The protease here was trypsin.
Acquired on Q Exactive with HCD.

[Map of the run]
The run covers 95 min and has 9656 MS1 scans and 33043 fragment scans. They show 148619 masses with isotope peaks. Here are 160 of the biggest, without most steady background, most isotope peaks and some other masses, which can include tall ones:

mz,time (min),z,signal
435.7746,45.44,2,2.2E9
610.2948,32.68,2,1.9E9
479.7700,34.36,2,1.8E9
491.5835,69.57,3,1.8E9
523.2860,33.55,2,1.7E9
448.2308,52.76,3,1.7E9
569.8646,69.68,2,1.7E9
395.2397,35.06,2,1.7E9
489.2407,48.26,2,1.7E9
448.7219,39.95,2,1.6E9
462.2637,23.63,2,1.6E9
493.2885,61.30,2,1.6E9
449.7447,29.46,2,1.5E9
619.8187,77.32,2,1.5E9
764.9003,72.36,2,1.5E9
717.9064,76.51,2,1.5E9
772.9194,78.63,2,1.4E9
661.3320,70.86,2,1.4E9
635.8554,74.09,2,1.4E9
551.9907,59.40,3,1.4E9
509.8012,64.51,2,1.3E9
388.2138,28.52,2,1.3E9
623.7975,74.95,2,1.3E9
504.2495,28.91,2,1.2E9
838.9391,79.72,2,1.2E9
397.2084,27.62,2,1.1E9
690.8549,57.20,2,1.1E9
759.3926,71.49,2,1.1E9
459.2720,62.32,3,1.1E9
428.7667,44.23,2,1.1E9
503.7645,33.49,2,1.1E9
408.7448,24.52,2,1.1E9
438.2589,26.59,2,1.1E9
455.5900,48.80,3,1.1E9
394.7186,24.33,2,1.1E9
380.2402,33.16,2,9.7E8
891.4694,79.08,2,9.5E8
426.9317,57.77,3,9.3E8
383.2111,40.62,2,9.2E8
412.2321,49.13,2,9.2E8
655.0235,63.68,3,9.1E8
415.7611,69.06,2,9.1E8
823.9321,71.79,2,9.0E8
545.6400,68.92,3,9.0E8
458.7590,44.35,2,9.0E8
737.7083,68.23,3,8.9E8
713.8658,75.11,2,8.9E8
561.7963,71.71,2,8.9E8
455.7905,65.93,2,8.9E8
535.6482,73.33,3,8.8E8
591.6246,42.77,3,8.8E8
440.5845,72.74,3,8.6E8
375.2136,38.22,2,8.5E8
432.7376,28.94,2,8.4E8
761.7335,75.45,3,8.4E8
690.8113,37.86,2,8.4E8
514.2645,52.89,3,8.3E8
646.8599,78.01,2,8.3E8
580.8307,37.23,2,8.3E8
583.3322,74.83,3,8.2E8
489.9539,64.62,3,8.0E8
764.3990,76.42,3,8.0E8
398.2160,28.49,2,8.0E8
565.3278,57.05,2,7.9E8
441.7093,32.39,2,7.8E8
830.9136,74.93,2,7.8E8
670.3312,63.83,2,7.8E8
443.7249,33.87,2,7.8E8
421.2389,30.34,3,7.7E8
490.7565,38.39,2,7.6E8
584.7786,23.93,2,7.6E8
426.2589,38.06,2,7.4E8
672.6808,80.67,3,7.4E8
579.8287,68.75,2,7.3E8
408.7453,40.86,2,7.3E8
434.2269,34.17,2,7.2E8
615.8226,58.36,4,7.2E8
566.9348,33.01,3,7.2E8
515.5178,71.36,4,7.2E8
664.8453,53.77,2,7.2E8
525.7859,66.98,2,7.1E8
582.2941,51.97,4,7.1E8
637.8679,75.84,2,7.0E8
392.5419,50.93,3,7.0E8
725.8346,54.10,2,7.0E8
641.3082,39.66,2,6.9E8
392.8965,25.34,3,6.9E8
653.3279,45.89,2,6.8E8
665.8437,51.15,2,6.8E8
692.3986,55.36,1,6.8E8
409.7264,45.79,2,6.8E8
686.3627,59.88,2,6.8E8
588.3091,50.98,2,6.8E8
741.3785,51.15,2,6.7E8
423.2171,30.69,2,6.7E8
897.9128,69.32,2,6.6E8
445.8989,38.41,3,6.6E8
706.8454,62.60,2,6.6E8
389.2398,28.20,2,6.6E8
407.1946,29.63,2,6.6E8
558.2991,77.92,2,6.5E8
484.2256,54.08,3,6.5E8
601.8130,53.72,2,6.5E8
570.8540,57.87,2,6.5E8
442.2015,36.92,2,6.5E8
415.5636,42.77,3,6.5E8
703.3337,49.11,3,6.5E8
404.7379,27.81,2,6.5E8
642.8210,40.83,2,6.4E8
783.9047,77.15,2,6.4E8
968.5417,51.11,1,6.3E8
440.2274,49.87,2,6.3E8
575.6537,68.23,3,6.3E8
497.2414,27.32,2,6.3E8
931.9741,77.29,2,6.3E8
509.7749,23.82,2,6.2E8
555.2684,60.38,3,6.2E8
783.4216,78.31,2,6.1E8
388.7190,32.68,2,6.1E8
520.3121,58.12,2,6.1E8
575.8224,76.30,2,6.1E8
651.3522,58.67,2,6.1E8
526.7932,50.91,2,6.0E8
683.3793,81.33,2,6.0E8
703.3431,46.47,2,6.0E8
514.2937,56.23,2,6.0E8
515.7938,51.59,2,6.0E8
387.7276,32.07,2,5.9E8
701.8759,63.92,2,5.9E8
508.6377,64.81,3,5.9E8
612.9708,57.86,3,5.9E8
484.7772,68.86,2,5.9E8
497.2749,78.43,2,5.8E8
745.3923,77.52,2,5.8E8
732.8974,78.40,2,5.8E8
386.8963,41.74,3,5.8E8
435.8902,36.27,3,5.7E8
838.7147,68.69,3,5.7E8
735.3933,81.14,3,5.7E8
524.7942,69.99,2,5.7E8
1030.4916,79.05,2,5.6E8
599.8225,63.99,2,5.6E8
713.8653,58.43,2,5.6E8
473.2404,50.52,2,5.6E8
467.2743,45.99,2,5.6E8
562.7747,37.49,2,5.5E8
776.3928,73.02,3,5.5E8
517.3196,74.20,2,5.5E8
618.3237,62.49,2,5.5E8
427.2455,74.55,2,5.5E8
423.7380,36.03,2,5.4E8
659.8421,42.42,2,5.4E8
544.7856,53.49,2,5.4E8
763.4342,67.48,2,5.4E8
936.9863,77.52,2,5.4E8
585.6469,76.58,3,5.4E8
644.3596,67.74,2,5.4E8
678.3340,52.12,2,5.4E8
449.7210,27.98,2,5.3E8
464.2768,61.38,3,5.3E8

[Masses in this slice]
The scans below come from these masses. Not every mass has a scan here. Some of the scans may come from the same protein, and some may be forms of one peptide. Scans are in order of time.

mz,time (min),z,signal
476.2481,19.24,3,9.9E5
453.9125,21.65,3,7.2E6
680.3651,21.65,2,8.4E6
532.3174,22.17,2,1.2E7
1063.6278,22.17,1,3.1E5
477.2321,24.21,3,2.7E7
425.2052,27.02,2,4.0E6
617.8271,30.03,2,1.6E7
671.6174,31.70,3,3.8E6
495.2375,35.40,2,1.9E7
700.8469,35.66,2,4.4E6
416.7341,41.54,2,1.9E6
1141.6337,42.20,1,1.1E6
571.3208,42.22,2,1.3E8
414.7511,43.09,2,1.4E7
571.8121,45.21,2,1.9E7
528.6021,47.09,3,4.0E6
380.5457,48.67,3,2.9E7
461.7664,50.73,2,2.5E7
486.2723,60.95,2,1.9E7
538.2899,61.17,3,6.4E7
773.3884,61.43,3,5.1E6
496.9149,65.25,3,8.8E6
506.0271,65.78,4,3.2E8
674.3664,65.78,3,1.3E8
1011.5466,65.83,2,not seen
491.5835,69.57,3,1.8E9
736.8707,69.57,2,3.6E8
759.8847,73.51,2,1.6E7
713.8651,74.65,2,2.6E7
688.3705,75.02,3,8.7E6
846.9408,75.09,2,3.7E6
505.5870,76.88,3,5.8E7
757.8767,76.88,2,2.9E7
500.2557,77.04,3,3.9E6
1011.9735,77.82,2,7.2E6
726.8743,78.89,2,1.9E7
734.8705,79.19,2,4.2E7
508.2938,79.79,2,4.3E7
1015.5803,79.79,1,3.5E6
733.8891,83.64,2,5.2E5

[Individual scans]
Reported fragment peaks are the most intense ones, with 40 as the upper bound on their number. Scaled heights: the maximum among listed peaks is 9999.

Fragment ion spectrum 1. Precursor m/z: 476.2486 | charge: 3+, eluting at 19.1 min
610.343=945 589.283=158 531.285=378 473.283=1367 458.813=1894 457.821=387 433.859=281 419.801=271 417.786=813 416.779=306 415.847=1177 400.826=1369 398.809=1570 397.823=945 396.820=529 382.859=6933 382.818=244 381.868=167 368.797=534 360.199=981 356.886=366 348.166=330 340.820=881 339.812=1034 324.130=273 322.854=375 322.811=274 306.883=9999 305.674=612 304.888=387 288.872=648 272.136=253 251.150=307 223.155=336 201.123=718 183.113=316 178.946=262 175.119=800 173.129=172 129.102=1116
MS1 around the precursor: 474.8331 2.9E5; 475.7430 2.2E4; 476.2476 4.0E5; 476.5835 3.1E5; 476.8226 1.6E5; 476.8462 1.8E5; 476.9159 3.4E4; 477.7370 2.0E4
Annotated peaks: 175.119 -> y(1), 201.123 -> a(2), 272.136 -> y(2)-NH3, 305.674 -> y(5)(2+), 348.166 -> b(3)-H2O, 360.199 -> y(3), 473.283 -> y(4), 531.285 -> y(9)(2+), 610.343 -> y(5)
Candidate peptides:
1. EVHKDAHHIANR (0.40)

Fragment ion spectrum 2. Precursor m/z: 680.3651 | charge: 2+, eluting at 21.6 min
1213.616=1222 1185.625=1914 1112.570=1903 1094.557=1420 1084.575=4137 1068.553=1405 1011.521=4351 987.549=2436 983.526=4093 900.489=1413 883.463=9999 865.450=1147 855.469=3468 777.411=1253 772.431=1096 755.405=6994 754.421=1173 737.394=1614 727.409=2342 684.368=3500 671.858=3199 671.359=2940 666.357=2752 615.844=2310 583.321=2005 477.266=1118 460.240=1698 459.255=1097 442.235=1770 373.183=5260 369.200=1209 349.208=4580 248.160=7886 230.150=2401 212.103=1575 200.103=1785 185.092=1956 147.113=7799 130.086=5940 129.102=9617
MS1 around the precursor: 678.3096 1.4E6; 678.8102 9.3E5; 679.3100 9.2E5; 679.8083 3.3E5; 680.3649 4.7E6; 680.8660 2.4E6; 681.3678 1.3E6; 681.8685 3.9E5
Annotated peaks: 129.102 -> y(1)-H2O, 130.086 -> y(1)-NH3, 147.113 -> y(1), 200.103 -> int. AQ, 230.150 -> y(2)-H2O, 248.160 -> y(2), 349.208 -> y(3), 369.200 -> b(7)-H2O(2+), 373.183 -> b(3), 442.235 -> b(8)(2+), 459.255 -> y(4)-H2O, 460.240 -> y(4)-NH3, 477.266 -> y(4), 583.321 -> b(5), 615.844 -> y(11)(2+), 666.357 -> b(6)-H2O, 671.359 -> prec-H2O(2+), 671.858 -> prec-NH3(2+), 684.368 -> b(6), 727.409 -> a(7), 737.394 -> b(7)-H2O, 755.405 -> b(7), 777.411 -> y(7), 855.469 -> a(8), 865.450 -> b(8)-H2O, 883.463 -> b(8), 983.526 -> a(9), 987.549 -> y(9), 1011.521 -> b(9), 1084.575 -> a(10), 1094.557 -> b(10)-H2O, 1112.570 -> b(10), 1185.625 -> a(11), 1213.616 -> b(11)
Candidate peptides:
1. ESRPLTAQQTTK (0.75)

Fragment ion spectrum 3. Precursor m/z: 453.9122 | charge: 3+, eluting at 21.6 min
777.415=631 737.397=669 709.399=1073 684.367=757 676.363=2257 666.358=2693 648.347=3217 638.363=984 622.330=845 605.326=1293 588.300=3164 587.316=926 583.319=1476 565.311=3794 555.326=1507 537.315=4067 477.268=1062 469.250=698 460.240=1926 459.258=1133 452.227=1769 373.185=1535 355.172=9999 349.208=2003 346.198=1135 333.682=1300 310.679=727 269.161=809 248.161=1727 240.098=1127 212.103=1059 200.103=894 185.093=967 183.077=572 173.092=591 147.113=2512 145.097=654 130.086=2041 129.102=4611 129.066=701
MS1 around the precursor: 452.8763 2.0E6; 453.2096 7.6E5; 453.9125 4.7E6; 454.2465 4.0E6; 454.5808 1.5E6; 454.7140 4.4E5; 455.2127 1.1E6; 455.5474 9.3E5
Annotated peaks: 129.102 -> y(1)-H2O, 130.086 -> y(1)-NH3, 145.097 -> int. TA-CO, 147.113 -> y(1), 173.092 -> int. TA, 200.103 -> int. AQ, 248.161 -> y(2), 333.682 -> b(6)-H2O(2+), 349.208 -> y(3), 355.172 -> b(3)-H2O, 373.185 -> b(3), 452.227 -> b(4)-H2O, 459.258 -> y(4)-H2O, 460.240 -> y(4)-NH3, 477.268 -> y(4), 555.326 -> a(5), 565.311 -> b(5)-H2O, 583.319 -> b(5), 587.316 -> y(5)-H2O, 588.300 -> y(5)-NH3, 605.326 -> y(5), 666.358 -> b(6)-H2O, 676.363 -> y(6), 684.367 -> b(6), 737.397 -> b(7)-H2O, 777.415 -> y(7)
Candidate peptides:
1. ESRPLTAQQTTK (0.75)

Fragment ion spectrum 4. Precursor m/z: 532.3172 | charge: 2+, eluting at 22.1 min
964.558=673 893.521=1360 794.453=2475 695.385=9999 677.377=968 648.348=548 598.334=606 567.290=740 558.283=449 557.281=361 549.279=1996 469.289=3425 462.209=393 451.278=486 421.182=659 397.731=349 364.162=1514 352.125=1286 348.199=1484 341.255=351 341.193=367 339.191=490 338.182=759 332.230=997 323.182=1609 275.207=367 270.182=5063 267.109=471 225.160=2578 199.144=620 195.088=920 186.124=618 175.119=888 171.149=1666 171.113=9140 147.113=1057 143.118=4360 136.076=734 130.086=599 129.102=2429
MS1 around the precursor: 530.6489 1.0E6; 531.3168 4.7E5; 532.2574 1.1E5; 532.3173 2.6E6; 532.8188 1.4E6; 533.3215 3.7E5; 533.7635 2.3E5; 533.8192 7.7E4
Annotated peaks: 129.102 -> y(1)-H2O, 130.086 -> y(1)-NH3, 143.118 -> a(2), 147.113 -> y(1), 171.113 -> b(2), 171.149 -> int. VV-CO, 186.124 -> int. GK, 195.088 -> int. HG, 199.144 -> int. VV, 267.109 -> int. EH, 270.182 -> b(3), 275.207 -> y(2), 323.182 -> int. HGK, 332.230 -> y(3), 339.191 -> y(6)-H2O(2+), 348.199 -> y(6)(2+), 364.162 -> int. PEH, 397.731 -> y(7)(2+), 421.182 -> int. PEHG, 451.278 -> y(4)-H2O, 469.289 -> y(4), 549.279 -> int. PEHGK, 598.334 -> y(5), 677.377 -> y(6)-H2O, 695.385 -> y(6), 794.453 -> y(7), 893.521 -> y(8), 964.558 -> y(9)
Candidate peptides:
1. VAVVPEHGKK (0.99)

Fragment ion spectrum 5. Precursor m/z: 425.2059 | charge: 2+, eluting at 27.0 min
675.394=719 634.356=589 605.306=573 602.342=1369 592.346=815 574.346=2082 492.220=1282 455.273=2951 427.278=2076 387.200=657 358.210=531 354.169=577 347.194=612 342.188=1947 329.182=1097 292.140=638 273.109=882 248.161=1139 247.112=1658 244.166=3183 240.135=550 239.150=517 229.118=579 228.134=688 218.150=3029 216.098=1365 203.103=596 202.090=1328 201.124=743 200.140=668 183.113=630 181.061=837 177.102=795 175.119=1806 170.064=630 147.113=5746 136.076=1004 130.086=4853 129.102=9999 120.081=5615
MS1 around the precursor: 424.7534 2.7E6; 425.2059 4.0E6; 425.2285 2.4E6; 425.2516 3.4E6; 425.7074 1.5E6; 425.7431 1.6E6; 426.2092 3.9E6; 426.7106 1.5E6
Annotated peaks: 129.102 -> y(1)-H2O, 130.086 -> y(1)-NH3, 147.113 -> y(1), 200.140 -> y(2)-H2O, 201.124 -> y(2)-NH3, 218.150 -> y(2), 247.112 -> a(2), 329.182 -> y(3)-H2O, 347.194 -> y(3)
Candidate peptides:
1. ME[Methyl]EVEAK (0.45)
2. MEE[Methyl]VEAK (0.45)
Localization is not certain.

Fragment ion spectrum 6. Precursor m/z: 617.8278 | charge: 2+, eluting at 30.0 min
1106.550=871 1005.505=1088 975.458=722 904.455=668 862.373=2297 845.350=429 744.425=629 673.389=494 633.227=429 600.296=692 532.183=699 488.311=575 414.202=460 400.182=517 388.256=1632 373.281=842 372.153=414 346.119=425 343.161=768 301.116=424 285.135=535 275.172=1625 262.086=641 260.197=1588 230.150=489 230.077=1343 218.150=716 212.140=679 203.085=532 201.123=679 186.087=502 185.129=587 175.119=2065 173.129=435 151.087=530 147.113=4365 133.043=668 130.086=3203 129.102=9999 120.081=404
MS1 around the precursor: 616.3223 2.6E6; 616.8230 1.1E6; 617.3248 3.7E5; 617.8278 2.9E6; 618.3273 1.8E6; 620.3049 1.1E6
Annotated peaks: 129.102 -> y(1)-H2O, 130.086 -> y(1)-NH3, 133.043 -> immonium C(cam), 147.113 -> y(1), 186.087 -> int. AN, 212.140 -> b(2)-H2O, 230.150 -> b(2), 260.197 -> y(2), 262.086 -> int. TC[Carbamidomethyl], 301.116 -> int. NAD, 346.119 -> int. C[Carbamidomethyl]AN, 372.153 -> int. ANAD, 373.281 -> y(3), 414.202 -> int. NADL, 488.311 -> y(4), 673.389 -> y(6), 744.425 -> y(7), 845.350 -> b(8)-NH3, 862.373 -> b(8), 904.455 -> y(8), 975.458 -> b(9), 1005.505 -> y(9), 1106.550 -> y(10)
Candidate peptides:
1. KTTC[Carbamidomethyl]ANADLLK (0.99)

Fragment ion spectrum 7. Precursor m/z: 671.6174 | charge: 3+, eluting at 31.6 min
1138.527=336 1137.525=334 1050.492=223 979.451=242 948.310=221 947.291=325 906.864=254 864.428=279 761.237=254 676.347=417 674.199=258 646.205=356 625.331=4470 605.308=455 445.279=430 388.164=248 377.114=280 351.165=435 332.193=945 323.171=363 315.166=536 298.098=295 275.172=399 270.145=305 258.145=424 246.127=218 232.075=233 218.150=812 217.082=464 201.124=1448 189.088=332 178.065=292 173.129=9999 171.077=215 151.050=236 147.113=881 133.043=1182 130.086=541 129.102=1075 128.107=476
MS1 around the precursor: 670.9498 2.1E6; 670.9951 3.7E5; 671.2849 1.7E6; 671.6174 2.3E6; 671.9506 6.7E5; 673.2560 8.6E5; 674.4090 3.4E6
Annotated peaks: 129.102 -> y(1)-H2O, 130.086 -> y(1)-NH3, 133.043 -> immonium C(cam), 147.113 -> y(1), 171.077 -> int. ST-H2O, 173.129 -> a(2), 189.088 -> int. ST, 201.124 -> b(2), 217.082 -> int. SE, 218.150 -> y(2), 232.075 -> int. AC[Carbamidomethyl], 270.145 -> b(3)-H2O, 298.098 -> int. C[Carbamidomethyl]H, 315.166 -> y(3)-NH3, 332.193 -> y(3), 377.114 -> int. SEC[Carbamidomethyl], 388.164 -> int. C[Carbamidomethyl]LN, 445.279 -> y(4), 605.308 -> y(5), 676.347 -> y(6), 864.428 -> y(8), 979.451 -> y(9), 1050.492 -> y(10), 1137.525 -> y(11), 1138.527 -> y(11) 13C
Candidate peptides:
1. SLSEC[Carbamidomethyl]C[Carbamidomethyl]HSADSTAC[Carbamidomethyl]LNAK at M+2 (0.99)

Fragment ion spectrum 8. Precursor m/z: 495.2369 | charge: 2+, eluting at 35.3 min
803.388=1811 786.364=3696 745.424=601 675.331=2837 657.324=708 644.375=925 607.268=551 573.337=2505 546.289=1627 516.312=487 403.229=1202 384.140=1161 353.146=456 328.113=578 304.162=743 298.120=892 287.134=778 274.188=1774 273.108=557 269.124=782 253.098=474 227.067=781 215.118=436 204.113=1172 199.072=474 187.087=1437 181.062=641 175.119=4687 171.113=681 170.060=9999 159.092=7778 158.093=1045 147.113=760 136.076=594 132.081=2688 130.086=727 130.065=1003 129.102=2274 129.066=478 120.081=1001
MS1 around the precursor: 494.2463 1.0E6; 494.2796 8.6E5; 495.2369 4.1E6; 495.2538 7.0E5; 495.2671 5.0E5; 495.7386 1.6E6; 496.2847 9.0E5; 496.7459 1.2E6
Annotated peaks: 158.093 -> y(1)-NH3, 159.092 -> immonium W, 175.119 -> y(1), 298.120 -> b(2)-NH3, 657.324 -> y(5)-H2O, 675.331 -> y(5), 786.364 -> y(6)-NH3, 803.388 -> y(6)
Candidate peptides:
1. WQPKDC[Carbamidomethyl]R (0.65)

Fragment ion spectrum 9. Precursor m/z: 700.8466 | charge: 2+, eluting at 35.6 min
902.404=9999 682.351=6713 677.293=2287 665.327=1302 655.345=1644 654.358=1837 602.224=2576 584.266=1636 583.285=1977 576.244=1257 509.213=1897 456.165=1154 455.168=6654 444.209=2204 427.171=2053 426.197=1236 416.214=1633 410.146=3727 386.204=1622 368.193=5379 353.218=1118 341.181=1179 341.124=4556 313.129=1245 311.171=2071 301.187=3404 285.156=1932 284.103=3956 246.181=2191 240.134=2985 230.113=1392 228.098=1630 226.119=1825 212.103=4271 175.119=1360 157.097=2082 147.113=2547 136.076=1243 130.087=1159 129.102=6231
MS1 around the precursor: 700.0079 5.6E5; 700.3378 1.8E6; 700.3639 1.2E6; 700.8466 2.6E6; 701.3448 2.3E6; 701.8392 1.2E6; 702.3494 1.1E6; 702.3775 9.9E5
Annotated peaks: 129.102 -> a(2), 130.087 -> y(1)-NH3, 147.113 -> y(1), 157.097 -> b(2), 285.156 -> b(3), 301.187 -> y(3), 368.193 -> b(4)-H2O, 386.204 -> b(4), 416.214 -> y(4), 576.244 -> y(5), 602.224 -> int. PQTC[Carbamidomethyl]D, 677.293 -> y(6), 902.404 -> y(8)
Candidate peptides:
1. GVQTLPQTC[Carbamidomethyl]DGPK (0.99)

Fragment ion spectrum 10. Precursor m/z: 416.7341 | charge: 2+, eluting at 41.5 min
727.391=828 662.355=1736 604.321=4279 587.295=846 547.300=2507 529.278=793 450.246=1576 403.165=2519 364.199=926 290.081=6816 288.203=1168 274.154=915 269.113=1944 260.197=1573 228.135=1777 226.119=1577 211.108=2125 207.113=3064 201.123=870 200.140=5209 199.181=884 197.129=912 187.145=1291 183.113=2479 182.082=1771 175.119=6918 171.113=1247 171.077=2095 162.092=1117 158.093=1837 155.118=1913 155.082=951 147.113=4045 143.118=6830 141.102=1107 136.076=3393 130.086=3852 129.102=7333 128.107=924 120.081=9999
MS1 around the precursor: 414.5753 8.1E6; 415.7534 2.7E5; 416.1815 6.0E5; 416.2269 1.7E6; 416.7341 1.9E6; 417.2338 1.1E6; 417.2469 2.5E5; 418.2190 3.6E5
Annotated peaks: 120.081 -> immonium F, 158.093 -> y(1)-NH3, 175.119 -> y(1), 200.140 -> a(2), 211.108 -> b(2)-NH3, 226.119 -> int. PGA, 228.135 -> b(2), 274.154 -> y(5)(2+), 364.199 -> b(4)-H2O, 450.246 -> y(4), 547.300 -> y(5), 587.295 -> y(6)-NH3, 604.321 -> y(6)
Candidate peptides:
1. NLGPGAFR at M+1 (0.90)

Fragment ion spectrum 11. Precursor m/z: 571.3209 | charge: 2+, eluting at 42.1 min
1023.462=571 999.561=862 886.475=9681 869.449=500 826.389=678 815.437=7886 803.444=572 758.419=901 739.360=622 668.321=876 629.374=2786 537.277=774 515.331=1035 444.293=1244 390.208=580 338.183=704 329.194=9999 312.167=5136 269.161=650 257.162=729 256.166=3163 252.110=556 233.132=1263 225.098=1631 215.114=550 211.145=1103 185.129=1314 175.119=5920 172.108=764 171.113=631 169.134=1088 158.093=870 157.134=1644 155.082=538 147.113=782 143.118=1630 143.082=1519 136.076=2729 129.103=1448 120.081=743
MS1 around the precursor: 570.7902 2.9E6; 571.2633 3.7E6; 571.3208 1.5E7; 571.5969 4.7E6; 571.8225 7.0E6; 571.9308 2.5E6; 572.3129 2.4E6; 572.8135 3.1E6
Annotated peaks: 143.082 -> b(2), 143.118 -> int. GL-CO, 157.134 -> int. AI-CO, 158.093 -> y(1)-NH3, 171.113 -> int. GL, 175.119 -> y(1), 185.129 -> int. AI, 256.166 -> b(3), 257.162 -> y(2)-NH3, 444.293 -> y(4), 515.331 -> y(5), 629.374 -> y(6), 758.419 -> y(7), 815.437 -> y(8), 869.449 -> y(9)-NH3, 886.475 -> y(9), 999.561 -> y(10)
Candidate peptides:
1. AAIAGENAGLVR (0.99)

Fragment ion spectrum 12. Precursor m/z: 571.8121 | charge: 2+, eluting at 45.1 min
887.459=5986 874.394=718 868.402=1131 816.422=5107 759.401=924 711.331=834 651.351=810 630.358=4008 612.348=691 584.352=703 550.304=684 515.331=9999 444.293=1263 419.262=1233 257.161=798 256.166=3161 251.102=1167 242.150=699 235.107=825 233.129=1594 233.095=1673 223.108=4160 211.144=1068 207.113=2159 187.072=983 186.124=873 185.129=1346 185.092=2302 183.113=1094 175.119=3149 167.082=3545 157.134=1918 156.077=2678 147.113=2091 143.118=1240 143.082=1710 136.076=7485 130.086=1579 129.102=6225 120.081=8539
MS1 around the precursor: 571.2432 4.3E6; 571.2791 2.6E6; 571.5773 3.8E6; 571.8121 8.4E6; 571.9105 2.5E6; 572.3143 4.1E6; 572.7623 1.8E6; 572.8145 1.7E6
Compared with scan 11, this peptide measures about 0.98 Da heavier. The peaks in common include that scan's b(2), b(3), y(1), y(4) and y(5). Moved by the same mass: scan 11's y(6) to 630.358, y(7) to 759.401, y(8) to 816.422, y(9) to 887.459.
Annotated peaks: 143.082 -> b(2), 175.119 -> y(1), 242.150 -> int. IAG, 256.166 -> b(3), 257.161 -> y(2)-NH3, 444.293 -> y(4), 515.331 -> y(5), 630.358 -> y(6), 759.401 -> y(7), 816.422 -> y(8), 887.459 -> y(9)
Candidate peptides:
1. AAIAGEN[Deamidated]AGLVR (0.99)

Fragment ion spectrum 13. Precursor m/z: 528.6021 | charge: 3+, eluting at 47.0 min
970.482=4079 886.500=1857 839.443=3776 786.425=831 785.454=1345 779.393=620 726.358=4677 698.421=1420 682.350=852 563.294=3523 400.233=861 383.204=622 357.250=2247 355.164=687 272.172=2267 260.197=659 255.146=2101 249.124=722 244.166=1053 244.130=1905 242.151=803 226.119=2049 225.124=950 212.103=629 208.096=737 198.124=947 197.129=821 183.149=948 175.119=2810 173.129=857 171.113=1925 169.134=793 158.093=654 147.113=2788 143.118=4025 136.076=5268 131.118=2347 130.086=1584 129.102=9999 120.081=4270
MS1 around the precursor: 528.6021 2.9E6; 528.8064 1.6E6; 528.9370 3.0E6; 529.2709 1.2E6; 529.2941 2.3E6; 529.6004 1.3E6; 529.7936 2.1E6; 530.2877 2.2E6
Annotated peaks: 136.076 -> immonium Y, 158.093 -> y(1)-NH3, 175.119 -> y(1), 198.124 -> int. QP-CO, 225.124 -> b(2)-NH3, 226.119 -> int. QP, 242.151 -> b(2), 244.130 -> int. DK, 255.146 -> y(2)-NH3, 272.172 -> y(2), 383.204 -> y(3)-NH3, 400.233 -> y(3), 563.294 -> y(4), 726.358 -> y(5), 839.443 -> y(6), 970.482 -> y(7)
Candidate peptides:
1. LQEDKMLYYQPR (0.99)

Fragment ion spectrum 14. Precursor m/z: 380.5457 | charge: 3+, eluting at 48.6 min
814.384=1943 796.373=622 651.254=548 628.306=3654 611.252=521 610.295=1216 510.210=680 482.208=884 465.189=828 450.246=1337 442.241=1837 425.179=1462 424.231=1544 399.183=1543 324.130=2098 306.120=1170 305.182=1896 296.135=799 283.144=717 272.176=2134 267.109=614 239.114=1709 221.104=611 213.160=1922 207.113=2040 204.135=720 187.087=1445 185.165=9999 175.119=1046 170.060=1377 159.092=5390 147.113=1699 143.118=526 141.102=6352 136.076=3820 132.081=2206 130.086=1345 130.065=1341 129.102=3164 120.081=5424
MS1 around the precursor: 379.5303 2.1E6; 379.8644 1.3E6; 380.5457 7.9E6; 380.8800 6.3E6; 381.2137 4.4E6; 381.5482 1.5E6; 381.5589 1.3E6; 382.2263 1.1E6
Annotated peaks: 129.102 -> y(1)-H2O, 130.086 -> y(1)-NH3, 147.113 -> y(1), 159.092 -> immonium W, 185.165 -> a(2), 204.135 -> y(2), 213.160 -> b(2), 221.104 -> int. HT-H2O, 239.114 -> int. HT, 267.109 -> int. EH, 296.135 -> int. HTG, 305.182 -> y(3), 306.120 -> int. GEH-H2O, 324.130 -> int. GEH, 399.183 -> y(7)-NH3(2+), 424.231 -> y(4)-H2O, 425.179 -> int. GEHT, 442.241 -> y(4), 510.210 -> int. WGEH, 610.295 -> y(6)-H2O, 628.306 -> y(6), 796.373 -> y(7)-H2O, 814.384 -> y(7)
Candidate peptides:
1. LVLWGEHTGK (0.99)

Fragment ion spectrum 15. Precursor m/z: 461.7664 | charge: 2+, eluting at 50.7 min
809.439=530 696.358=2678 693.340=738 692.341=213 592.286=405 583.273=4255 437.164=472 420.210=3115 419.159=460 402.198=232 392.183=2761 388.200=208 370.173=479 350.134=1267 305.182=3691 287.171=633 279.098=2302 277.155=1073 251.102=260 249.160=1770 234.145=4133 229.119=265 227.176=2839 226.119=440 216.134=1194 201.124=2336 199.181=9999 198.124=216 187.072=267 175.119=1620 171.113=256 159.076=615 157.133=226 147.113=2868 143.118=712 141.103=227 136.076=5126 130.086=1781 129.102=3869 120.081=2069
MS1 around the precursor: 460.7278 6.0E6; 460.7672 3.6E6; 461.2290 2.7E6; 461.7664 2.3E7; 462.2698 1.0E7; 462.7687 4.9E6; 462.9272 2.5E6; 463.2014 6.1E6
Annotated peaks: 129.102 -> y(1)-H2O, 130.086 -> y(1)-NH3, 136.076 -> immonium Y, 147.113 -> y(1), 159.076 -> int. AS, 187.072 -> int. DA, 199.181 -> a(2), 216.134 -> y(2)-H2O, 227.176 -> b(2), 234.145 -> y(2), 249.160 -> int. IY-CO, 251.102 -> int. YD-CO, 277.155 -> int. IY, 279.098 -> int. YD, 287.171 -> y(3)-H2O, 305.182 -> y(3), 350.134 -> int. YDA, 392.183 -> int. IYD, 402.198 -> y(4)-H2O, 420.210 -> y(4), 437.164 -> int. YDAS, 583.273 -> y(5), 696.358 -> y(6), 809.439 -> y(7)
Candidate peptides:
1. LLIYDASK (0.99)

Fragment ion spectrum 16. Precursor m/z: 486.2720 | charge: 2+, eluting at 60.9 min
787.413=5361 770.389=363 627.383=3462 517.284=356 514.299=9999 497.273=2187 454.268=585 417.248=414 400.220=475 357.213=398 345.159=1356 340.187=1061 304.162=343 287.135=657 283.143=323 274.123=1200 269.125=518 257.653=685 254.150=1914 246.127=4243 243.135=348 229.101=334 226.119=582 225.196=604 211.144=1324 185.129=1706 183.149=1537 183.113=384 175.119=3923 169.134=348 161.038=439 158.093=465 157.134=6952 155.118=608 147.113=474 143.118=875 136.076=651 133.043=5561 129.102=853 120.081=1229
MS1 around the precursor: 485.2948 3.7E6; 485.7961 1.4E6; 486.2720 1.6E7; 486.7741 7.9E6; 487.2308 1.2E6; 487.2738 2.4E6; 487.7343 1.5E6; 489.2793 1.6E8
Annotated peaks: 133.043 -> immonium C(cam), 157.134 -> a(2), 158.093 -> y(1)-NH3, 175.119 -> y(1), 183.149 -> int. LP-CO, 185.129 -> b(2), 211.144 -> int. LP, 243.135 -> int. LE, 246.127 -> int. LC[Carbamidomethyl]-CO, 257.653 -> y(4)(2+), 274.123 -> int. LC[Carbamidomethyl], 287.135 -> y(2)-NH3, 304.162 -> y(2), 340.187 -> int. PLE, 345.159 -> b(3), 400.220 -> y(3)-NH3, 417.248 -> y(3), 497.273 -> y(4)-NH3, 514.299 -> y(4), 627.383 -> y(5), 770.389 -> y(6)-NH3, 787.413 -> y(6)
Candidate peptides:
1. ALC[Carbamidomethyl]LPLER (0.99)

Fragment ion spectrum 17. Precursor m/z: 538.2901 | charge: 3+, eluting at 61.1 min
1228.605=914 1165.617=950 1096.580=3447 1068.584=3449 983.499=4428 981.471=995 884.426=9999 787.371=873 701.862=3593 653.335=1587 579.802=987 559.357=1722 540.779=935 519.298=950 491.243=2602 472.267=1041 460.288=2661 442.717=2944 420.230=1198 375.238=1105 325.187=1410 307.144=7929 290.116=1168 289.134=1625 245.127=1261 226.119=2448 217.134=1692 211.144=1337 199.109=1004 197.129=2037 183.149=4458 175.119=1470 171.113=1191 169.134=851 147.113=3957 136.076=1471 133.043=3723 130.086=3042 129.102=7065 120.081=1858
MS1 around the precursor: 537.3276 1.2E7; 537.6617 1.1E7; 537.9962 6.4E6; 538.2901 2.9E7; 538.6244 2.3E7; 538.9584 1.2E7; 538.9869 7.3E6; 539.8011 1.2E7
Annotated peaks: 120.081 -> immonium F, 129.102 -> y(1)-H2O, 130.086 -> y(1)-NH3, 133.043 -> immonium C(cam), 147.113 -> y(1), 183.149 -> a(2), 211.144 -> b(2), 289.134 -> y(2)-H2O, 290.116 -> y(2)-NH3, 307.144 -> y(2), 420.230 -> y(3), 472.267 -> int. PFAR, 519.298 -> y(4), 579.802 -> y(10)(2+), 653.335 -> y(11)(2+), 701.862 -> y(12)(2+)
Candidate peptides:
1. LPPFARPEADVLC[Carbamidomethyl]K (0.99)

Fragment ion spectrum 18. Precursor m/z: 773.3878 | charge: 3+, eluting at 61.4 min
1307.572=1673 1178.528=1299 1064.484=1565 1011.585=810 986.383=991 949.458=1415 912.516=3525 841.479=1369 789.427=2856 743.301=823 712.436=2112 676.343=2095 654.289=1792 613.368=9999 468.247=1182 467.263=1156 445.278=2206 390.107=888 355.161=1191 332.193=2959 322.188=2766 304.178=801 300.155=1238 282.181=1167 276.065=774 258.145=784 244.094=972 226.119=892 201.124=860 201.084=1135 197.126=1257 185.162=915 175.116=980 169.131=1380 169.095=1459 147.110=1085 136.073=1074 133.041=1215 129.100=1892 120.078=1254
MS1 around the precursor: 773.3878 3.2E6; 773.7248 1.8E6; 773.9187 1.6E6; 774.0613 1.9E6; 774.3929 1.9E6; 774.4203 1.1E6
Annotated peaks: 226.119 -> int. PQ, 244.094 -> int. NE, 258.145 -> y(2)-NH3, 276.065 -> int. C[Carbamidomethyl]D, 282.181 -> int. PAL, 300.155 -> int. EVA, 304.178 -> b(3)-H2O, 322.188 -> b(3), 332.193 -> y(3), 355.161 -> int. PQE, 390.107 -> int. C[Carbamidomethyl]DN, 445.278 -> y(4), 467.263 -> int. PALGQ, 468.247 -> int. PQEL, 613.368 -> y(6), 654.289 -> b(11)(2+), 676.343 -> b(6), 712.436 -> y(7), 743.301 -> int. PQELC[Carbamidomethyl]D, 789.427 -> b(7), 841.479 -> y(8), 912.516 -> y(9), 949.458 -> b(8), 1011.585 -> y(10), 1064.484 -> b(9), 1178.528 -> b(10), 1307.572 -> b(11)
Candidate peptides:
1. ALHPQELC[Carbamidomethyl]DNEVAEVPALGQK (0.99)

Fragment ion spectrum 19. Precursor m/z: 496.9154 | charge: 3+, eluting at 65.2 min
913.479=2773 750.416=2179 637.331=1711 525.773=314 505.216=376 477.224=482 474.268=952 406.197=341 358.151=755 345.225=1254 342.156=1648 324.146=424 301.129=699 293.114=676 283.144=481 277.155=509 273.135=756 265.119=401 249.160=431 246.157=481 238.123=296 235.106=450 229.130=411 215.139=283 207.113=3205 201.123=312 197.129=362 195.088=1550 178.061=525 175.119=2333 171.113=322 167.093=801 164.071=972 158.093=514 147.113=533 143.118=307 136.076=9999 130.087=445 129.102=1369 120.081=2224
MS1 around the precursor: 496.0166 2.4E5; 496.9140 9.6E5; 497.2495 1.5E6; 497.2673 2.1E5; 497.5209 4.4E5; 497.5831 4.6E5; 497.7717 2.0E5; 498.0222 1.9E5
Annotated peaks: no ion series assigned
Candidate peptides: none found

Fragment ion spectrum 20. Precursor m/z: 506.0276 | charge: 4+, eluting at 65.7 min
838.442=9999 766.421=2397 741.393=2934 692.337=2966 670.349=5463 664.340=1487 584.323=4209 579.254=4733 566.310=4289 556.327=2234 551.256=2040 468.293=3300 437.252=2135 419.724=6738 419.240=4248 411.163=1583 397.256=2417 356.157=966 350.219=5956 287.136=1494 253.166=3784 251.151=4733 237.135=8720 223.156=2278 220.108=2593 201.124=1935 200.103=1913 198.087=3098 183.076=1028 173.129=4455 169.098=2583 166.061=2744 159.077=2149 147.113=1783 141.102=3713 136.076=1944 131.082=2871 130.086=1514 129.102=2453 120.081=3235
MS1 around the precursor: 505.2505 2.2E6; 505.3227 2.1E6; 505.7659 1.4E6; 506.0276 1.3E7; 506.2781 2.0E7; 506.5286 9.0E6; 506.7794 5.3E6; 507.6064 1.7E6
Annotated peaks: 120.081 -> immonium F, 129.102 -> y(1)-H2O, 130.086 -> y(1)-NH3, 131.082 -> int. SA-CO, 141.102 -> int. PA-CO, 147.113 -> y(1), 159.077 -> int. SA, 169.098 -> int. PA, 173.129 -> int. LS-CO, 200.103 -> int. AQ, 201.124 -> int. LS, 223.156 -> int. HL-CO, 237.135 -> b(2), 251.151 -> int. HL, 287.136 -> int. SAQ, 350.219 -> b(3), 397.256 -> y(3), 411.163 -> int. SDAH, 419.240 -> b(4)-H2O, 419.724 -> y(8)(2+), 437.252 -> b(4), 468.293 -> y(4), 556.327 -> a(5), 566.310 -> b(5)-H2O, 579.254 -> int. PASDAH, 584.323 -> b(5), 670.349 -> y(6), 741.393 -> y(7), 766.421 -> b(7)-H2O, 838.442 -> y(8)
Candidate peptides:
1. VHLSFLSAQSLPASDAHLK (0.99)

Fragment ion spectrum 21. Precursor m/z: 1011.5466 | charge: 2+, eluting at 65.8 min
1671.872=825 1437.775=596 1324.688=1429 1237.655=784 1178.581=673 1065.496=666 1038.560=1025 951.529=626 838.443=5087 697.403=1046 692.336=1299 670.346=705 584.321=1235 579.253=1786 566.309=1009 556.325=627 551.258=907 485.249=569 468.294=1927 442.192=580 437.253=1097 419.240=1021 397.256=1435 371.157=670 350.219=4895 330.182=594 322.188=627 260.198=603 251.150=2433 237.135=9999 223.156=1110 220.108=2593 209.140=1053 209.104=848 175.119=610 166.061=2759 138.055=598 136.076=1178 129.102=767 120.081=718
Annotated peaks: 120.081 -> immonium F, 129.102 -> y(1)-H2O, 209.104 -> int. AH, 209.140 -> a(2), 223.156 -> int. HL-CO, 237.135 -> b(2), 251.150 -> int. HL, 260.198 -> y(2), 322.188 -> int. AHL, 350.219 -> b(3), 371.157 -> int. PASD, 397.256 -> y(3), 419.240 -> b(4)-H2O, 437.253 -> b(4), 442.192 -> int. PASDA, 468.294 -> y(4), 485.249 -> int. HLSF, 556.325 -> a(5), 566.309 -> b(5)-H2O, 579.253 -> int. PASDAH, 584.321 -> b(5), 670.346 -> y(6), 697.403 -> b(6), 838.443 -> y(8), 951.529 -> y(9), 1038.560 -> y(10), 1237.655 -> y(12), 1324.688 -> y(13), 1437.775 -> y(14), 1671.872 -> y(16)
Candidate peptides:
1. VHLSFLSAQSLPASDAHLK at M+1 (0.99)

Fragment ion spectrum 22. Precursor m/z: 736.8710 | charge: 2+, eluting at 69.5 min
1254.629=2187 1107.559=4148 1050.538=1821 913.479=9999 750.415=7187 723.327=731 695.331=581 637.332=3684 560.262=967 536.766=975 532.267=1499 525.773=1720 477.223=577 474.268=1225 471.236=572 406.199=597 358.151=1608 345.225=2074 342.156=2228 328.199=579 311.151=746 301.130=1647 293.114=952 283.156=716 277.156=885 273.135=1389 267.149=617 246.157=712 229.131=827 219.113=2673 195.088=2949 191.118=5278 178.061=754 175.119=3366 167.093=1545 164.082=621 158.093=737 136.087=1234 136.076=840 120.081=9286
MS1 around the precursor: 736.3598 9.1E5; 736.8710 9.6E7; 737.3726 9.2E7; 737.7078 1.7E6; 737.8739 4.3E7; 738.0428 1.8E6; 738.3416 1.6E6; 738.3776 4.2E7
Annotated peaks: 120.081 -> immonium F, 136.076 -> immonium Y, 158.093 -> y(1)-NH3, 167.093 -> int. GH-CO, 175.119 -> y(1), 191.118 -> a(2), 195.088 -> int. GH, 219.113 -> b(2), 229.131 -> y(2)-NH3, 246.157 -> y(2), 273.135 -> int. HY-CO, 277.156 -> int. YL, 293.114 -> int. YE, 301.130 -> int. HY, 328.199 -> y(3)-NH3, 342.156 -> int. FGH, 345.225 -> y(3), 358.151 -> int. GHY, 406.199 -> int. LYE, 471.236 -> int. GHYL, 474.268 -> y(4), 525.773 -> y(8)(2+), 532.267 -> a(5), 560.262 -> b(5), 637.332 -> y(5), 695.331 -> a(6), 723.327 -> b(6), 750.415 -> y(6), 913.479 -> y(7), 1050.538 -> y(8), 1107.559 -> y(9), 1254.629 -> y(10)
Candidate peptides:
1. AFFGHYLYEVAR (0.99)

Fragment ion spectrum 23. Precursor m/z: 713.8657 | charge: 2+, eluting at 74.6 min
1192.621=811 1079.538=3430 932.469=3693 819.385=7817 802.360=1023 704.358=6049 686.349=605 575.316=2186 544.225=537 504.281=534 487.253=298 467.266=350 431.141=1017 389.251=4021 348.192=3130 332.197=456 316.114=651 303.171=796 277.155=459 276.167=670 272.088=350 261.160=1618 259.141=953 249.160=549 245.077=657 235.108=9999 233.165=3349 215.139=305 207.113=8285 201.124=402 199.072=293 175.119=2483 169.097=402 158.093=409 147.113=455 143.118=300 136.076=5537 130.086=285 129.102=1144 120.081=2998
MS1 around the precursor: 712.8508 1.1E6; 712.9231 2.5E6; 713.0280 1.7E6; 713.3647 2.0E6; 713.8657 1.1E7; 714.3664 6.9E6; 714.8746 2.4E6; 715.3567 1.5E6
Annotated peaks: 120.081 -> immonium F, 136.076 -> immonium Y, 158.093 -> y(1)-NH3, 175.119 -> y(1), 207.113 -> a(2), 215.139 -> int. IT, 233.165 -> int. IF-CO, 235.108 -> b(2), 245.077 -> int. DE, 249.160 -> int. YI-CO, 259.141 -> y(2)-NH3, 261.160 -> int. IF, 276.167 -> y(2), 277.155 -> int. YI, 316.114 -> int. DEA, 348.192 -> b(3), 389.251 -> y(3), 431.141 -> int. DEAD, 487.253 -> y(4)-NH3, 504.281 -> y(4), 575.316 -> y(5), 686.349 -> y(6)-H2O, 704.358 -> y(6), 802.360 -> y(7)-NH3, 819.385 -> y(7), 932.469 -> y(8), 1079.538 -> y(9), 1192.621 -> y(10)
Candidate peptides:
1. AYIFIDEADITR (0.99)

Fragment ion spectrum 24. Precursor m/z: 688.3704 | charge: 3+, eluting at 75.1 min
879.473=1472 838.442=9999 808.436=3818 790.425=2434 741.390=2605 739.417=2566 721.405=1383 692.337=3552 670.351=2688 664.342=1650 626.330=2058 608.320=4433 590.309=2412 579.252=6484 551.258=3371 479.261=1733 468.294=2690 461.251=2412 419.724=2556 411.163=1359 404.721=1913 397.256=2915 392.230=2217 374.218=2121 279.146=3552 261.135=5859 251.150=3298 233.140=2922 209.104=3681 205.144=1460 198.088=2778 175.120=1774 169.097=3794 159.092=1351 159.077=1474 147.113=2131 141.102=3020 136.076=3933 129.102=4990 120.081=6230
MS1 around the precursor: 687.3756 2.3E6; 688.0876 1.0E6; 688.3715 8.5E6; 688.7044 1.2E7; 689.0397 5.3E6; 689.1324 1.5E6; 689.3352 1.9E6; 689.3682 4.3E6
Compared with scan 20, the neutral mass is about 42.01 Da heavier. Recurring here: that scan's y(1), y(3), y(4), y(6), y(7), y(8) and y(8)(2+). Moved by the same mass: that scan's b(2) to 279.146, b(3) to 392.230, b(4) to 479.261, b(5) to 626.330.
Annotated peaks: 120.081 -> immonium F, 129.102 -> y(1)-H2O, 141.102 -> int. PA-CO, 147.113 -> y(1), 159.077 -> int. SA, 169.097 -> int. PA, 209.104 -> int. AH, 251.150 -> a(2), 261.135 -> b(2)-H2O, 279.146 -> b(2), 374.218 -> b(3)-H2O, 392.230 -> b(3), 397.256 -> y(3), 404.721 -> b(7)-H2O(2+), 411.163 -> int. SDAH, 419.724 -> y(8)(2+), 461.251 -> b(4)-H2O, 468.294 -> y(4), 479.261 -> b(4), 579.252 -> int. PASDAH, 608.320 -> b(5)-H2O, 626.330 -> b(5), 670.351 -> y(6), 721.405 -> b(6)-H2O, 739.417 -> b(6), 741.390 -> y(7), 808.436 -> b(7)-H2O, 838.442 -> y(8), 879.473 -> b(8)-H2O
Candidate peptides:
1. [Acetyl]-VHLSFLSAQSLPASDAHLK (0.90)

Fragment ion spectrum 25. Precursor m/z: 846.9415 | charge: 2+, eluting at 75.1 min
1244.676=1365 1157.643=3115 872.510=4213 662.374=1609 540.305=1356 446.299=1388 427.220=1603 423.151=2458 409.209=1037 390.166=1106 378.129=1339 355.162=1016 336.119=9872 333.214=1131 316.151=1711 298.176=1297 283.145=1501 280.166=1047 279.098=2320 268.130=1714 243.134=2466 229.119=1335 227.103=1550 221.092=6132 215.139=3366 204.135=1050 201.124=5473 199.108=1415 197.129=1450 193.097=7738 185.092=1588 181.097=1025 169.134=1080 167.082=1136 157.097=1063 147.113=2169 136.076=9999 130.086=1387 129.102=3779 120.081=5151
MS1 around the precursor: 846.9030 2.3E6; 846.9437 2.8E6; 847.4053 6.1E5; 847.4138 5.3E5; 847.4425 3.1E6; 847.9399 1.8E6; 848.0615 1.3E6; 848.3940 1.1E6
Annotated peaks: 129.102 -> y(1)-H2O, 130.086 -> y(1)-NH3, 136.076 -> immonium Y, 147.113 -> y(1), 157.097 -> int. SP-CO, 167.082 -> int. SP-H2O, 181.097 -> int. TP-H2O, 185.092 -> int. SP, 193.097 -> a(2), 199.108 -> int. TP, 201.124 -> int. IS, 215.139 -> int. EL-CO, 221.092 -> b(2), 229.119 -> int. DI, 243.134 -> int. EL, 279.098 -> int. YD, 280.166 -> int. ISP-H2O, 298.176 -> int. ISP, 316.151 -> int. DIS, 333.214 -> y(3), 336.119 -> b(3), 427.220 -> int. PLSE, 446.299 -> y(4), 540.305 -> int. PLSEL, 662.374 -> y(6), 872.510 -> y(8), 1157.643 -> y(11), 1244.676 -> y(12)
Candidate peptides:
1. GYDISPSTPLSELSVK (0.99)

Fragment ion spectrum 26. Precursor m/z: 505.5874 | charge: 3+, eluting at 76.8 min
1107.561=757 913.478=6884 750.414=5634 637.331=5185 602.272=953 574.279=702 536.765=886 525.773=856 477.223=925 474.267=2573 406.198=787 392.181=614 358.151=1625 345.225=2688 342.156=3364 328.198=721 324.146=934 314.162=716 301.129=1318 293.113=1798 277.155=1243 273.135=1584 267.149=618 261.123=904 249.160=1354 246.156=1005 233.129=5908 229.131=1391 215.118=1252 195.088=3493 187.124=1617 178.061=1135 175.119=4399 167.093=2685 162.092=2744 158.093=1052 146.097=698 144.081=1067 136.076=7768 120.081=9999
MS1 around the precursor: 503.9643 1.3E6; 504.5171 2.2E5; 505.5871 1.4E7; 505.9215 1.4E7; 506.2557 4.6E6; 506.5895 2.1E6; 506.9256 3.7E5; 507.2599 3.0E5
Relative to scan 22, the neutral mass is about 42.01 Da heavier. The peaks in common include that scan's y(2), y(3), y(4), y(5), y(6), y(7), y(8)(2+) and y(9). Shifted by that mass: that scan's b(2) to 261.123, b(5) to 602.272.
Annotated peaks: 120.081 -> immonium F, 136.076 -> immonium Y, 158.093 -> y(1)-NH3, 167.093 -> int. GH-CO, 175.119 -> y(1), 195.088 -> int. GH, 229.131 -> y(2)-NH3, 233.129 -> a(2), 246.156 -> y(2), 249.160 -> int. YL-CO, 261.123 -> b(2), 273.135 -> int. HY-CO, 277.155 -> int. YL, 293.113 -> int. YE, 301.129 -> int. HY, 328.198 -> y(3)-NH3, 342.156 -> int. FGH, 345.225 -> y(3), 358.151 -> int. GHY, 392.181 -> int. YEV, 406.198 -> int. LYE, 474.267 -> y(4), 525.773 -> y(8)(2+), 574.279 -> a(5), 602.272 -> b(5), 637.331 -> y(5), 750.414 -> y(6), 913.478 -> y(7), 1107.561 -> y(9)
Candidate peptides:
1. [Acetyl]-AFFGHYLYEVAR (0.90)

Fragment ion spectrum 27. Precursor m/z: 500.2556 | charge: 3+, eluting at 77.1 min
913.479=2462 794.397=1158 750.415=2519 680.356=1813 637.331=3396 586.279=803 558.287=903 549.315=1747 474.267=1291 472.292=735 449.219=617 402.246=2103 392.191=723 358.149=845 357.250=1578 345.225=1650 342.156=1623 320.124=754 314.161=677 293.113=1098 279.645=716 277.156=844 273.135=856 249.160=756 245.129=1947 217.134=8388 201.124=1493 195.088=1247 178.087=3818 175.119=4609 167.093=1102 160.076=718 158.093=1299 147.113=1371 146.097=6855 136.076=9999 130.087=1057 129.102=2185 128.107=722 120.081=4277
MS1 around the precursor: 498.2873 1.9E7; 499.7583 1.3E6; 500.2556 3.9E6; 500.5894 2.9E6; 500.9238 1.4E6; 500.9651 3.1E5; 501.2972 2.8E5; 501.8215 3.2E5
Compared with scan 22, this peptide measures about 26.02 Da heavier. The peaks in common include scan 22's y(1), y(3), y(4), y(5), y(6) and y(7). Shifted by that mass: that scan's b(2) to 245.129, b(5) to 586.279.
Annotated peaks: 120.081 -> immonium F, 136.076 -> immonium Y, 158.093 -> y(1)-NH3, 167.093 -> int. GH-CO, 175.119 -> y(1), 195.088 -> int. GH, 217.134 -> a(2), 245.129 -> b(2), 249.160 -> int. YL-CO, 277.156 -> int. YL, 293.113 -> int. YE, 342.156 -> int. FGH, 345.225 -> y(3), 358.149 -> int. GHY, 449.219 -> b(4), 474.267 -> y(4), 558.287 -> a(5), 586.279 -> b(5), 637.331 -> y(5), 750.415 -> y(6), 913.479 -> y(7)
Candidate peptides:
1. [Delta:H(2)C(2)]-AFFGHYLYEVAR (0.90)

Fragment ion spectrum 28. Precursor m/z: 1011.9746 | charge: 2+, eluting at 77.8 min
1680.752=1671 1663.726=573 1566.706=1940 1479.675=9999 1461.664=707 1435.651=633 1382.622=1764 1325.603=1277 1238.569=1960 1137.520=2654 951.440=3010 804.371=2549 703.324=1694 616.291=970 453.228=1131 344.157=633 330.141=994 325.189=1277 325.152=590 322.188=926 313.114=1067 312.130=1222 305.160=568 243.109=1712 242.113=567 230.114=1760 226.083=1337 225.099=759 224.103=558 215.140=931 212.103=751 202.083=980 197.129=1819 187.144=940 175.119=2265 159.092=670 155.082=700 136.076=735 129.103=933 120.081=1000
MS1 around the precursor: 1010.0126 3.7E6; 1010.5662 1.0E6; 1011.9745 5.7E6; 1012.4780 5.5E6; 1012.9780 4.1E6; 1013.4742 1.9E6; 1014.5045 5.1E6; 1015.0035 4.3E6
Annotated peaks: 120.081 -> immonium F, 136.076 -> immonium Y, 155.082 -> int. PG, 159.092 -> immonium W, 175.119 -> y(1), 187.144 -> a(2), 197.129 -> b(2)-H2O, 202.083 -> int. NS, 212.103 -> int. TQ-H2O, 215.140 -> b(2), 224.103 -> int. SPG-H2O, 230.114 -> int. TQ, 242.113 -> int. SPG, 243.109 -> int. QN, 305.160 -> y(2)-NH3, 312.130 -> int. QNS-H2O, 322.188 -> y(2), 325.189 -> b(3)-H2O, 330.141 -> int. QNS, 344.157 -> int. TQN, 453.228 -> y(3), 616.291 -> y(4), 703.324 -> y(5), 804.371 -> y(6), 951.440 -> y(7), 1137.520 -> y(8), 1238.569 -> y(9), 1325.603 -> y(10), 1382.622 -> y(11), 1461.664 -> y(12)-H2O, 1479.675 -> y(12), 1566.706 -> y(13), 1663.726 -> y(14)-NH3, 1680.752 -> y(14)
Candidate peptides:
1. LTQNSPGSTWFTSYMFR (0.99)

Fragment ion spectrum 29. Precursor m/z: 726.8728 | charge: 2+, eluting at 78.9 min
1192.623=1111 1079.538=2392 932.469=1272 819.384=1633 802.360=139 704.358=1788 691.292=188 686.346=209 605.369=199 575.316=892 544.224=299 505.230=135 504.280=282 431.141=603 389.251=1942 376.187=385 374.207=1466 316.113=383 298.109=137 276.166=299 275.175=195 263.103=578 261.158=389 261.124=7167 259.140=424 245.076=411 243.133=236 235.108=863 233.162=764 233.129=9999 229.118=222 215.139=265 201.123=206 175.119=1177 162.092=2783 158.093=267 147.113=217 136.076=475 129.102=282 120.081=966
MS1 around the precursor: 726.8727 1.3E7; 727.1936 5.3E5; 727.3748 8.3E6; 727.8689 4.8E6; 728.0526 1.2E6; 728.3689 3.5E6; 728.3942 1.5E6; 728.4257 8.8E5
Compared with scan 23, the neutral mass is about 26.01 Da heavier. Recurring here: scan 23's y(3), y(4), y(5), y(6), y(7), y(8), y(9) and y(10). Shifted by that mass: scan 23's b(2) to 261.124, b(3) to 374.207.
Annotated peaks: 120.081 -> immonium F, 136.076 -> immonium Y, 158.093 -> y(1)-NH3, 175.119 -> y(1), 201.123 -> int. ID-CO, 215.139 -> int. IT, 229.118 -> int. ID, 233.129 -> a(2), 245.076 -> int. DE, 259.140 -> y(2)-NH3, 261.124 -> b(2), 261.158 -> int. IF, 276.166 -> y(2), 316.113 -> int. DEA, 374.207 -> b(3), 376.187 -> int. FID, 389.251 -> y(3), 431.141 -> int. DEAD, 504.280 -> y(4), 505.230 -> int. FIDE, 575.316 -> y(5), 686.346 -> y(6)-H2O, 704.358 -> y(6), 802.360 -> y(7)-NH3, 819.384 -> y(7), 932.469 -> y(8), 1079.538 -> y(9), 1192.623 -> y(10)
Candidate peptides:
1. [Delta:H(2)C(2)]-AYIFIDEADITR (0.85)

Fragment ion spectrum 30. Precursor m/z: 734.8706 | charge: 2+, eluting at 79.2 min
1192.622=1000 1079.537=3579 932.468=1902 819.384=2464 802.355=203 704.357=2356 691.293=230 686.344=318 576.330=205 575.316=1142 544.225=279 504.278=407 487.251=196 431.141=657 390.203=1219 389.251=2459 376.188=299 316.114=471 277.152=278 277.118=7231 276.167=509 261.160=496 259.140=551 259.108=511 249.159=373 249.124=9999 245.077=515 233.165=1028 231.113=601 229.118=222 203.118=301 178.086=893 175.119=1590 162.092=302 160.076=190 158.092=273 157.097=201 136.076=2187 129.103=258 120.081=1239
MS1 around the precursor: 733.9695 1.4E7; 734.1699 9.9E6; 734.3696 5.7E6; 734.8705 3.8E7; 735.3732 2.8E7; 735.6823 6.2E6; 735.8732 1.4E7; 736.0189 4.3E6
Against scan 23, the neutral mass is about 42.01 Da heavier. The peaks in common include that scan's y(3), y(4), y(5), y(6), y(7), y(8), y(9) and y(10). Shifted by that mass: scan 23's b(2) to 277.118, b(3) to 390.203.
Annotated peaks: 120.081 -> immonium F, 136.076 -> immonium Y, 158.092 -> y(1)-NH3, 175.119 -> y(1), 229.118 -> int. ID, 233.165 -> int. IF-CO, 245.077 -> int. DE, 249.124 -> a(2), 259.108 -> b(2)-H2O, 259.140 -> y(2)-NH3, 261.160 -> int. IF, 276.167 -> y(2), 277.118 -> b(2), 316.114 -> int. DEA, 376.188 -> int. FID, 389.251 -> y(3), 390.203 -> b(3), 431.141 -> int. DEAD, 487.251 -> y(4)-NH3, 504.278 -> y(4), 575.316 -> y(5), 686.344 -> y(6)-H2O, 704.357 -> y(6), 802.355 -> y(7)-NH3, 819.384 -> y(7), 932.468 -> y(8), 1079.537 -> y(9), 1192.622 -> y(10)
Candidate peptides:
1. [Acetyl]-AYIFIDEADITR (0.85)

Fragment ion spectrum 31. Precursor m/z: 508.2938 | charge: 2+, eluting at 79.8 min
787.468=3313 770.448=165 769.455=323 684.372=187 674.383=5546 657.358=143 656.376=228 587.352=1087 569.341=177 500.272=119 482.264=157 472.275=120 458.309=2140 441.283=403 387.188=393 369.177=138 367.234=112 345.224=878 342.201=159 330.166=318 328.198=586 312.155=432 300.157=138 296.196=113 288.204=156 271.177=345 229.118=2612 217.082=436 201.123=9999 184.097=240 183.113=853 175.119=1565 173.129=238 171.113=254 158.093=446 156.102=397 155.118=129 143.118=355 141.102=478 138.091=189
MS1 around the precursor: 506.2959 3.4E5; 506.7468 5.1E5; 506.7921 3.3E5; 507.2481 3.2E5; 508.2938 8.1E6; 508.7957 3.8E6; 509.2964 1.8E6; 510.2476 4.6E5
Annotated peaks: 143.118 -> int. LG-CO, 158.093 -> y(1)-NH3, 171.113 -> int. LG, 175.119 -> y(1), 201.123 -> a(2), 217.082 -> int. SE, 229.118 -> b(2), 271.177 -> y(2)-NH3, 288.204 -> y(2), 300.157 -> int. ELG, 312.155 -> int. LSE-H2O, 328.198 -> y(3)-NH3, 330.166 -> int. LSE, 342.201 -> b(3), 345.224 -> y(3), 387.188 -> int. SELG, 441.283 -> y(4)-NH3, 458.309 -> y(4), 569.341 -> y(5)-H2O, 587.352 -> y(5), 656.376 -> y(6)-H2O, 657.358 -> y(6)-NH3, 674.383 -> y(6), 769.455 -> y(7)-H2O, 770.448 -> y(7)-NH3, 787.468 -> y(7)
Candidate peptides:
1. DLLSELGIR (0.99)

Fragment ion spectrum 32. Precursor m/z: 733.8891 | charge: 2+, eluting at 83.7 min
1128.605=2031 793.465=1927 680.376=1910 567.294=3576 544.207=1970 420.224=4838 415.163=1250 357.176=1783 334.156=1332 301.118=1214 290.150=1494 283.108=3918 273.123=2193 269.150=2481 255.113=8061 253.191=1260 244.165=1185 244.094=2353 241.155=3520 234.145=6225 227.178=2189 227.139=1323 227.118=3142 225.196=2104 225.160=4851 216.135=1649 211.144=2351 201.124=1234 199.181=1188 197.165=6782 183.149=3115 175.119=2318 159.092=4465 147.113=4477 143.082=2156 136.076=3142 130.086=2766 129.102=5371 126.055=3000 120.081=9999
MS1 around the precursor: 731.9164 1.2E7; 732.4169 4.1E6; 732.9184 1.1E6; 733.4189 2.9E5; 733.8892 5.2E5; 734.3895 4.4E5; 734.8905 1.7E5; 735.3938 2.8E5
Annotated peaks: 120.081 -> immonium F, 129.102 -> y(1)-H2O, 130.086 -> y(1)-NH3, 143.082 -> a(1), 147.113 -> y(1), 159.092 -> immonium W, 199.181 -> int. IL-CO, 216.135 -> y(2)-H2O, 227.178 -> int. IL, 234.145 -> y(2), 244.094 -> int. NE, 290.150 -> a(2), 301.118 -> b(2)-NH3, 334.156 -> int. FW, 357.176 -> int. NEI, 415.163 -> b(3)-NH3, 420.224 -> y(3), 544.207 -> b(4)-NH3, 567.294 -> y(4), 680.376 -> y(5), 793.465 -> y(6)
Candidate peptides:
1. [Acetyl]-QFNEILLFWSK (0.65)

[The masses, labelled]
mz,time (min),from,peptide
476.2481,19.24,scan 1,EVHKDAHHIANR (only a guess)
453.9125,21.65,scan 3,ESRPLTAQQTTK (uncertain)
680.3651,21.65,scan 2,ESRPLTAQQTTK (uncertain)
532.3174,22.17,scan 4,VAVVPEHGKK
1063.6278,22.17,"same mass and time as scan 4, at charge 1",VAVVPEHGKK
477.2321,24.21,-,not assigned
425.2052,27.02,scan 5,ME[Methyl]EVEAK (site uncertain)
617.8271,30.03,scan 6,KTTC[Carbamidomethyl]ANADLLK
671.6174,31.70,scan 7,SLSEC[Carbamidomethyl]C[Carbamidomethyl]HSADSTAC[Carbamidomethyl]LNAK at M+2
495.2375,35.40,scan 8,WQPKDC[Carbamidomethyl]R (uncertain)
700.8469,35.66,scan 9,GVQTLPQTC[Carbamidomethyl]DGPK
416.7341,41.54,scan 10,NLGPGAFR at M+1
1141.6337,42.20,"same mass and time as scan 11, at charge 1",AAIAGENAGLVR
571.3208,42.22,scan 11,AAIAGENAGLVR
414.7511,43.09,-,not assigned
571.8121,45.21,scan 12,AAIAGEN[Deamidated]AGLVR
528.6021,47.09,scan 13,LQEDKMLYYQPR
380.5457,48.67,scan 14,LVLWGEHTGK
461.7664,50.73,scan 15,LLIYDASK
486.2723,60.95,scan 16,ALC[Carbamidomethyl]LPLER
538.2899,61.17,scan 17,LPPFARPEADVLC[Carbamidomethyl]K
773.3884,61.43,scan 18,ALHPQELC[Carbamidomethyl]DNEVAEVPALGQK
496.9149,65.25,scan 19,not assigned
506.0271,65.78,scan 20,VHLSFLSAQSLPASDAHLK
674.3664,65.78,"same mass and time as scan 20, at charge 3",VHLSFLSAQSLPASDAHLK
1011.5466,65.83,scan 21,VHLSFLSAQSLPASDAHLK at M+1
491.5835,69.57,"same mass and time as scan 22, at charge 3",AFFGHYLYEVAR
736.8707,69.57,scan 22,AFFGHYLYEVAR
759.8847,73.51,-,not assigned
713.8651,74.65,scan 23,AYIFIDEADITR
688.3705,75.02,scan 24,[Acetyl]-VHLSFLSAQSLPASDAHLK
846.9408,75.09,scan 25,GYDISPSTPLSELSVK
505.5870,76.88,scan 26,[Acetyl]-AFFGHYLYEVAR
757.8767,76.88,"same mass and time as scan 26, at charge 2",[Acetyl]-AFFGHYLYEVAR
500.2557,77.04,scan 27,[Delta:H(2)C(2)]-AFFGHYLYEVAR
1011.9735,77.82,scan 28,LTQNSPGSTWFTSYMFR
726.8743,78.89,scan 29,[Delta:H(2)C(2)]-AYIFIDEADITR
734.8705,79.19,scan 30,[Acetyl]-AYIFIDEADITR
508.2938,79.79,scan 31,DLLSELGIR
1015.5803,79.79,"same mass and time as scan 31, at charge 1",DLLSELGIR
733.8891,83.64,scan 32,[Acetyl]-QFNEILLFWSK (uncertain)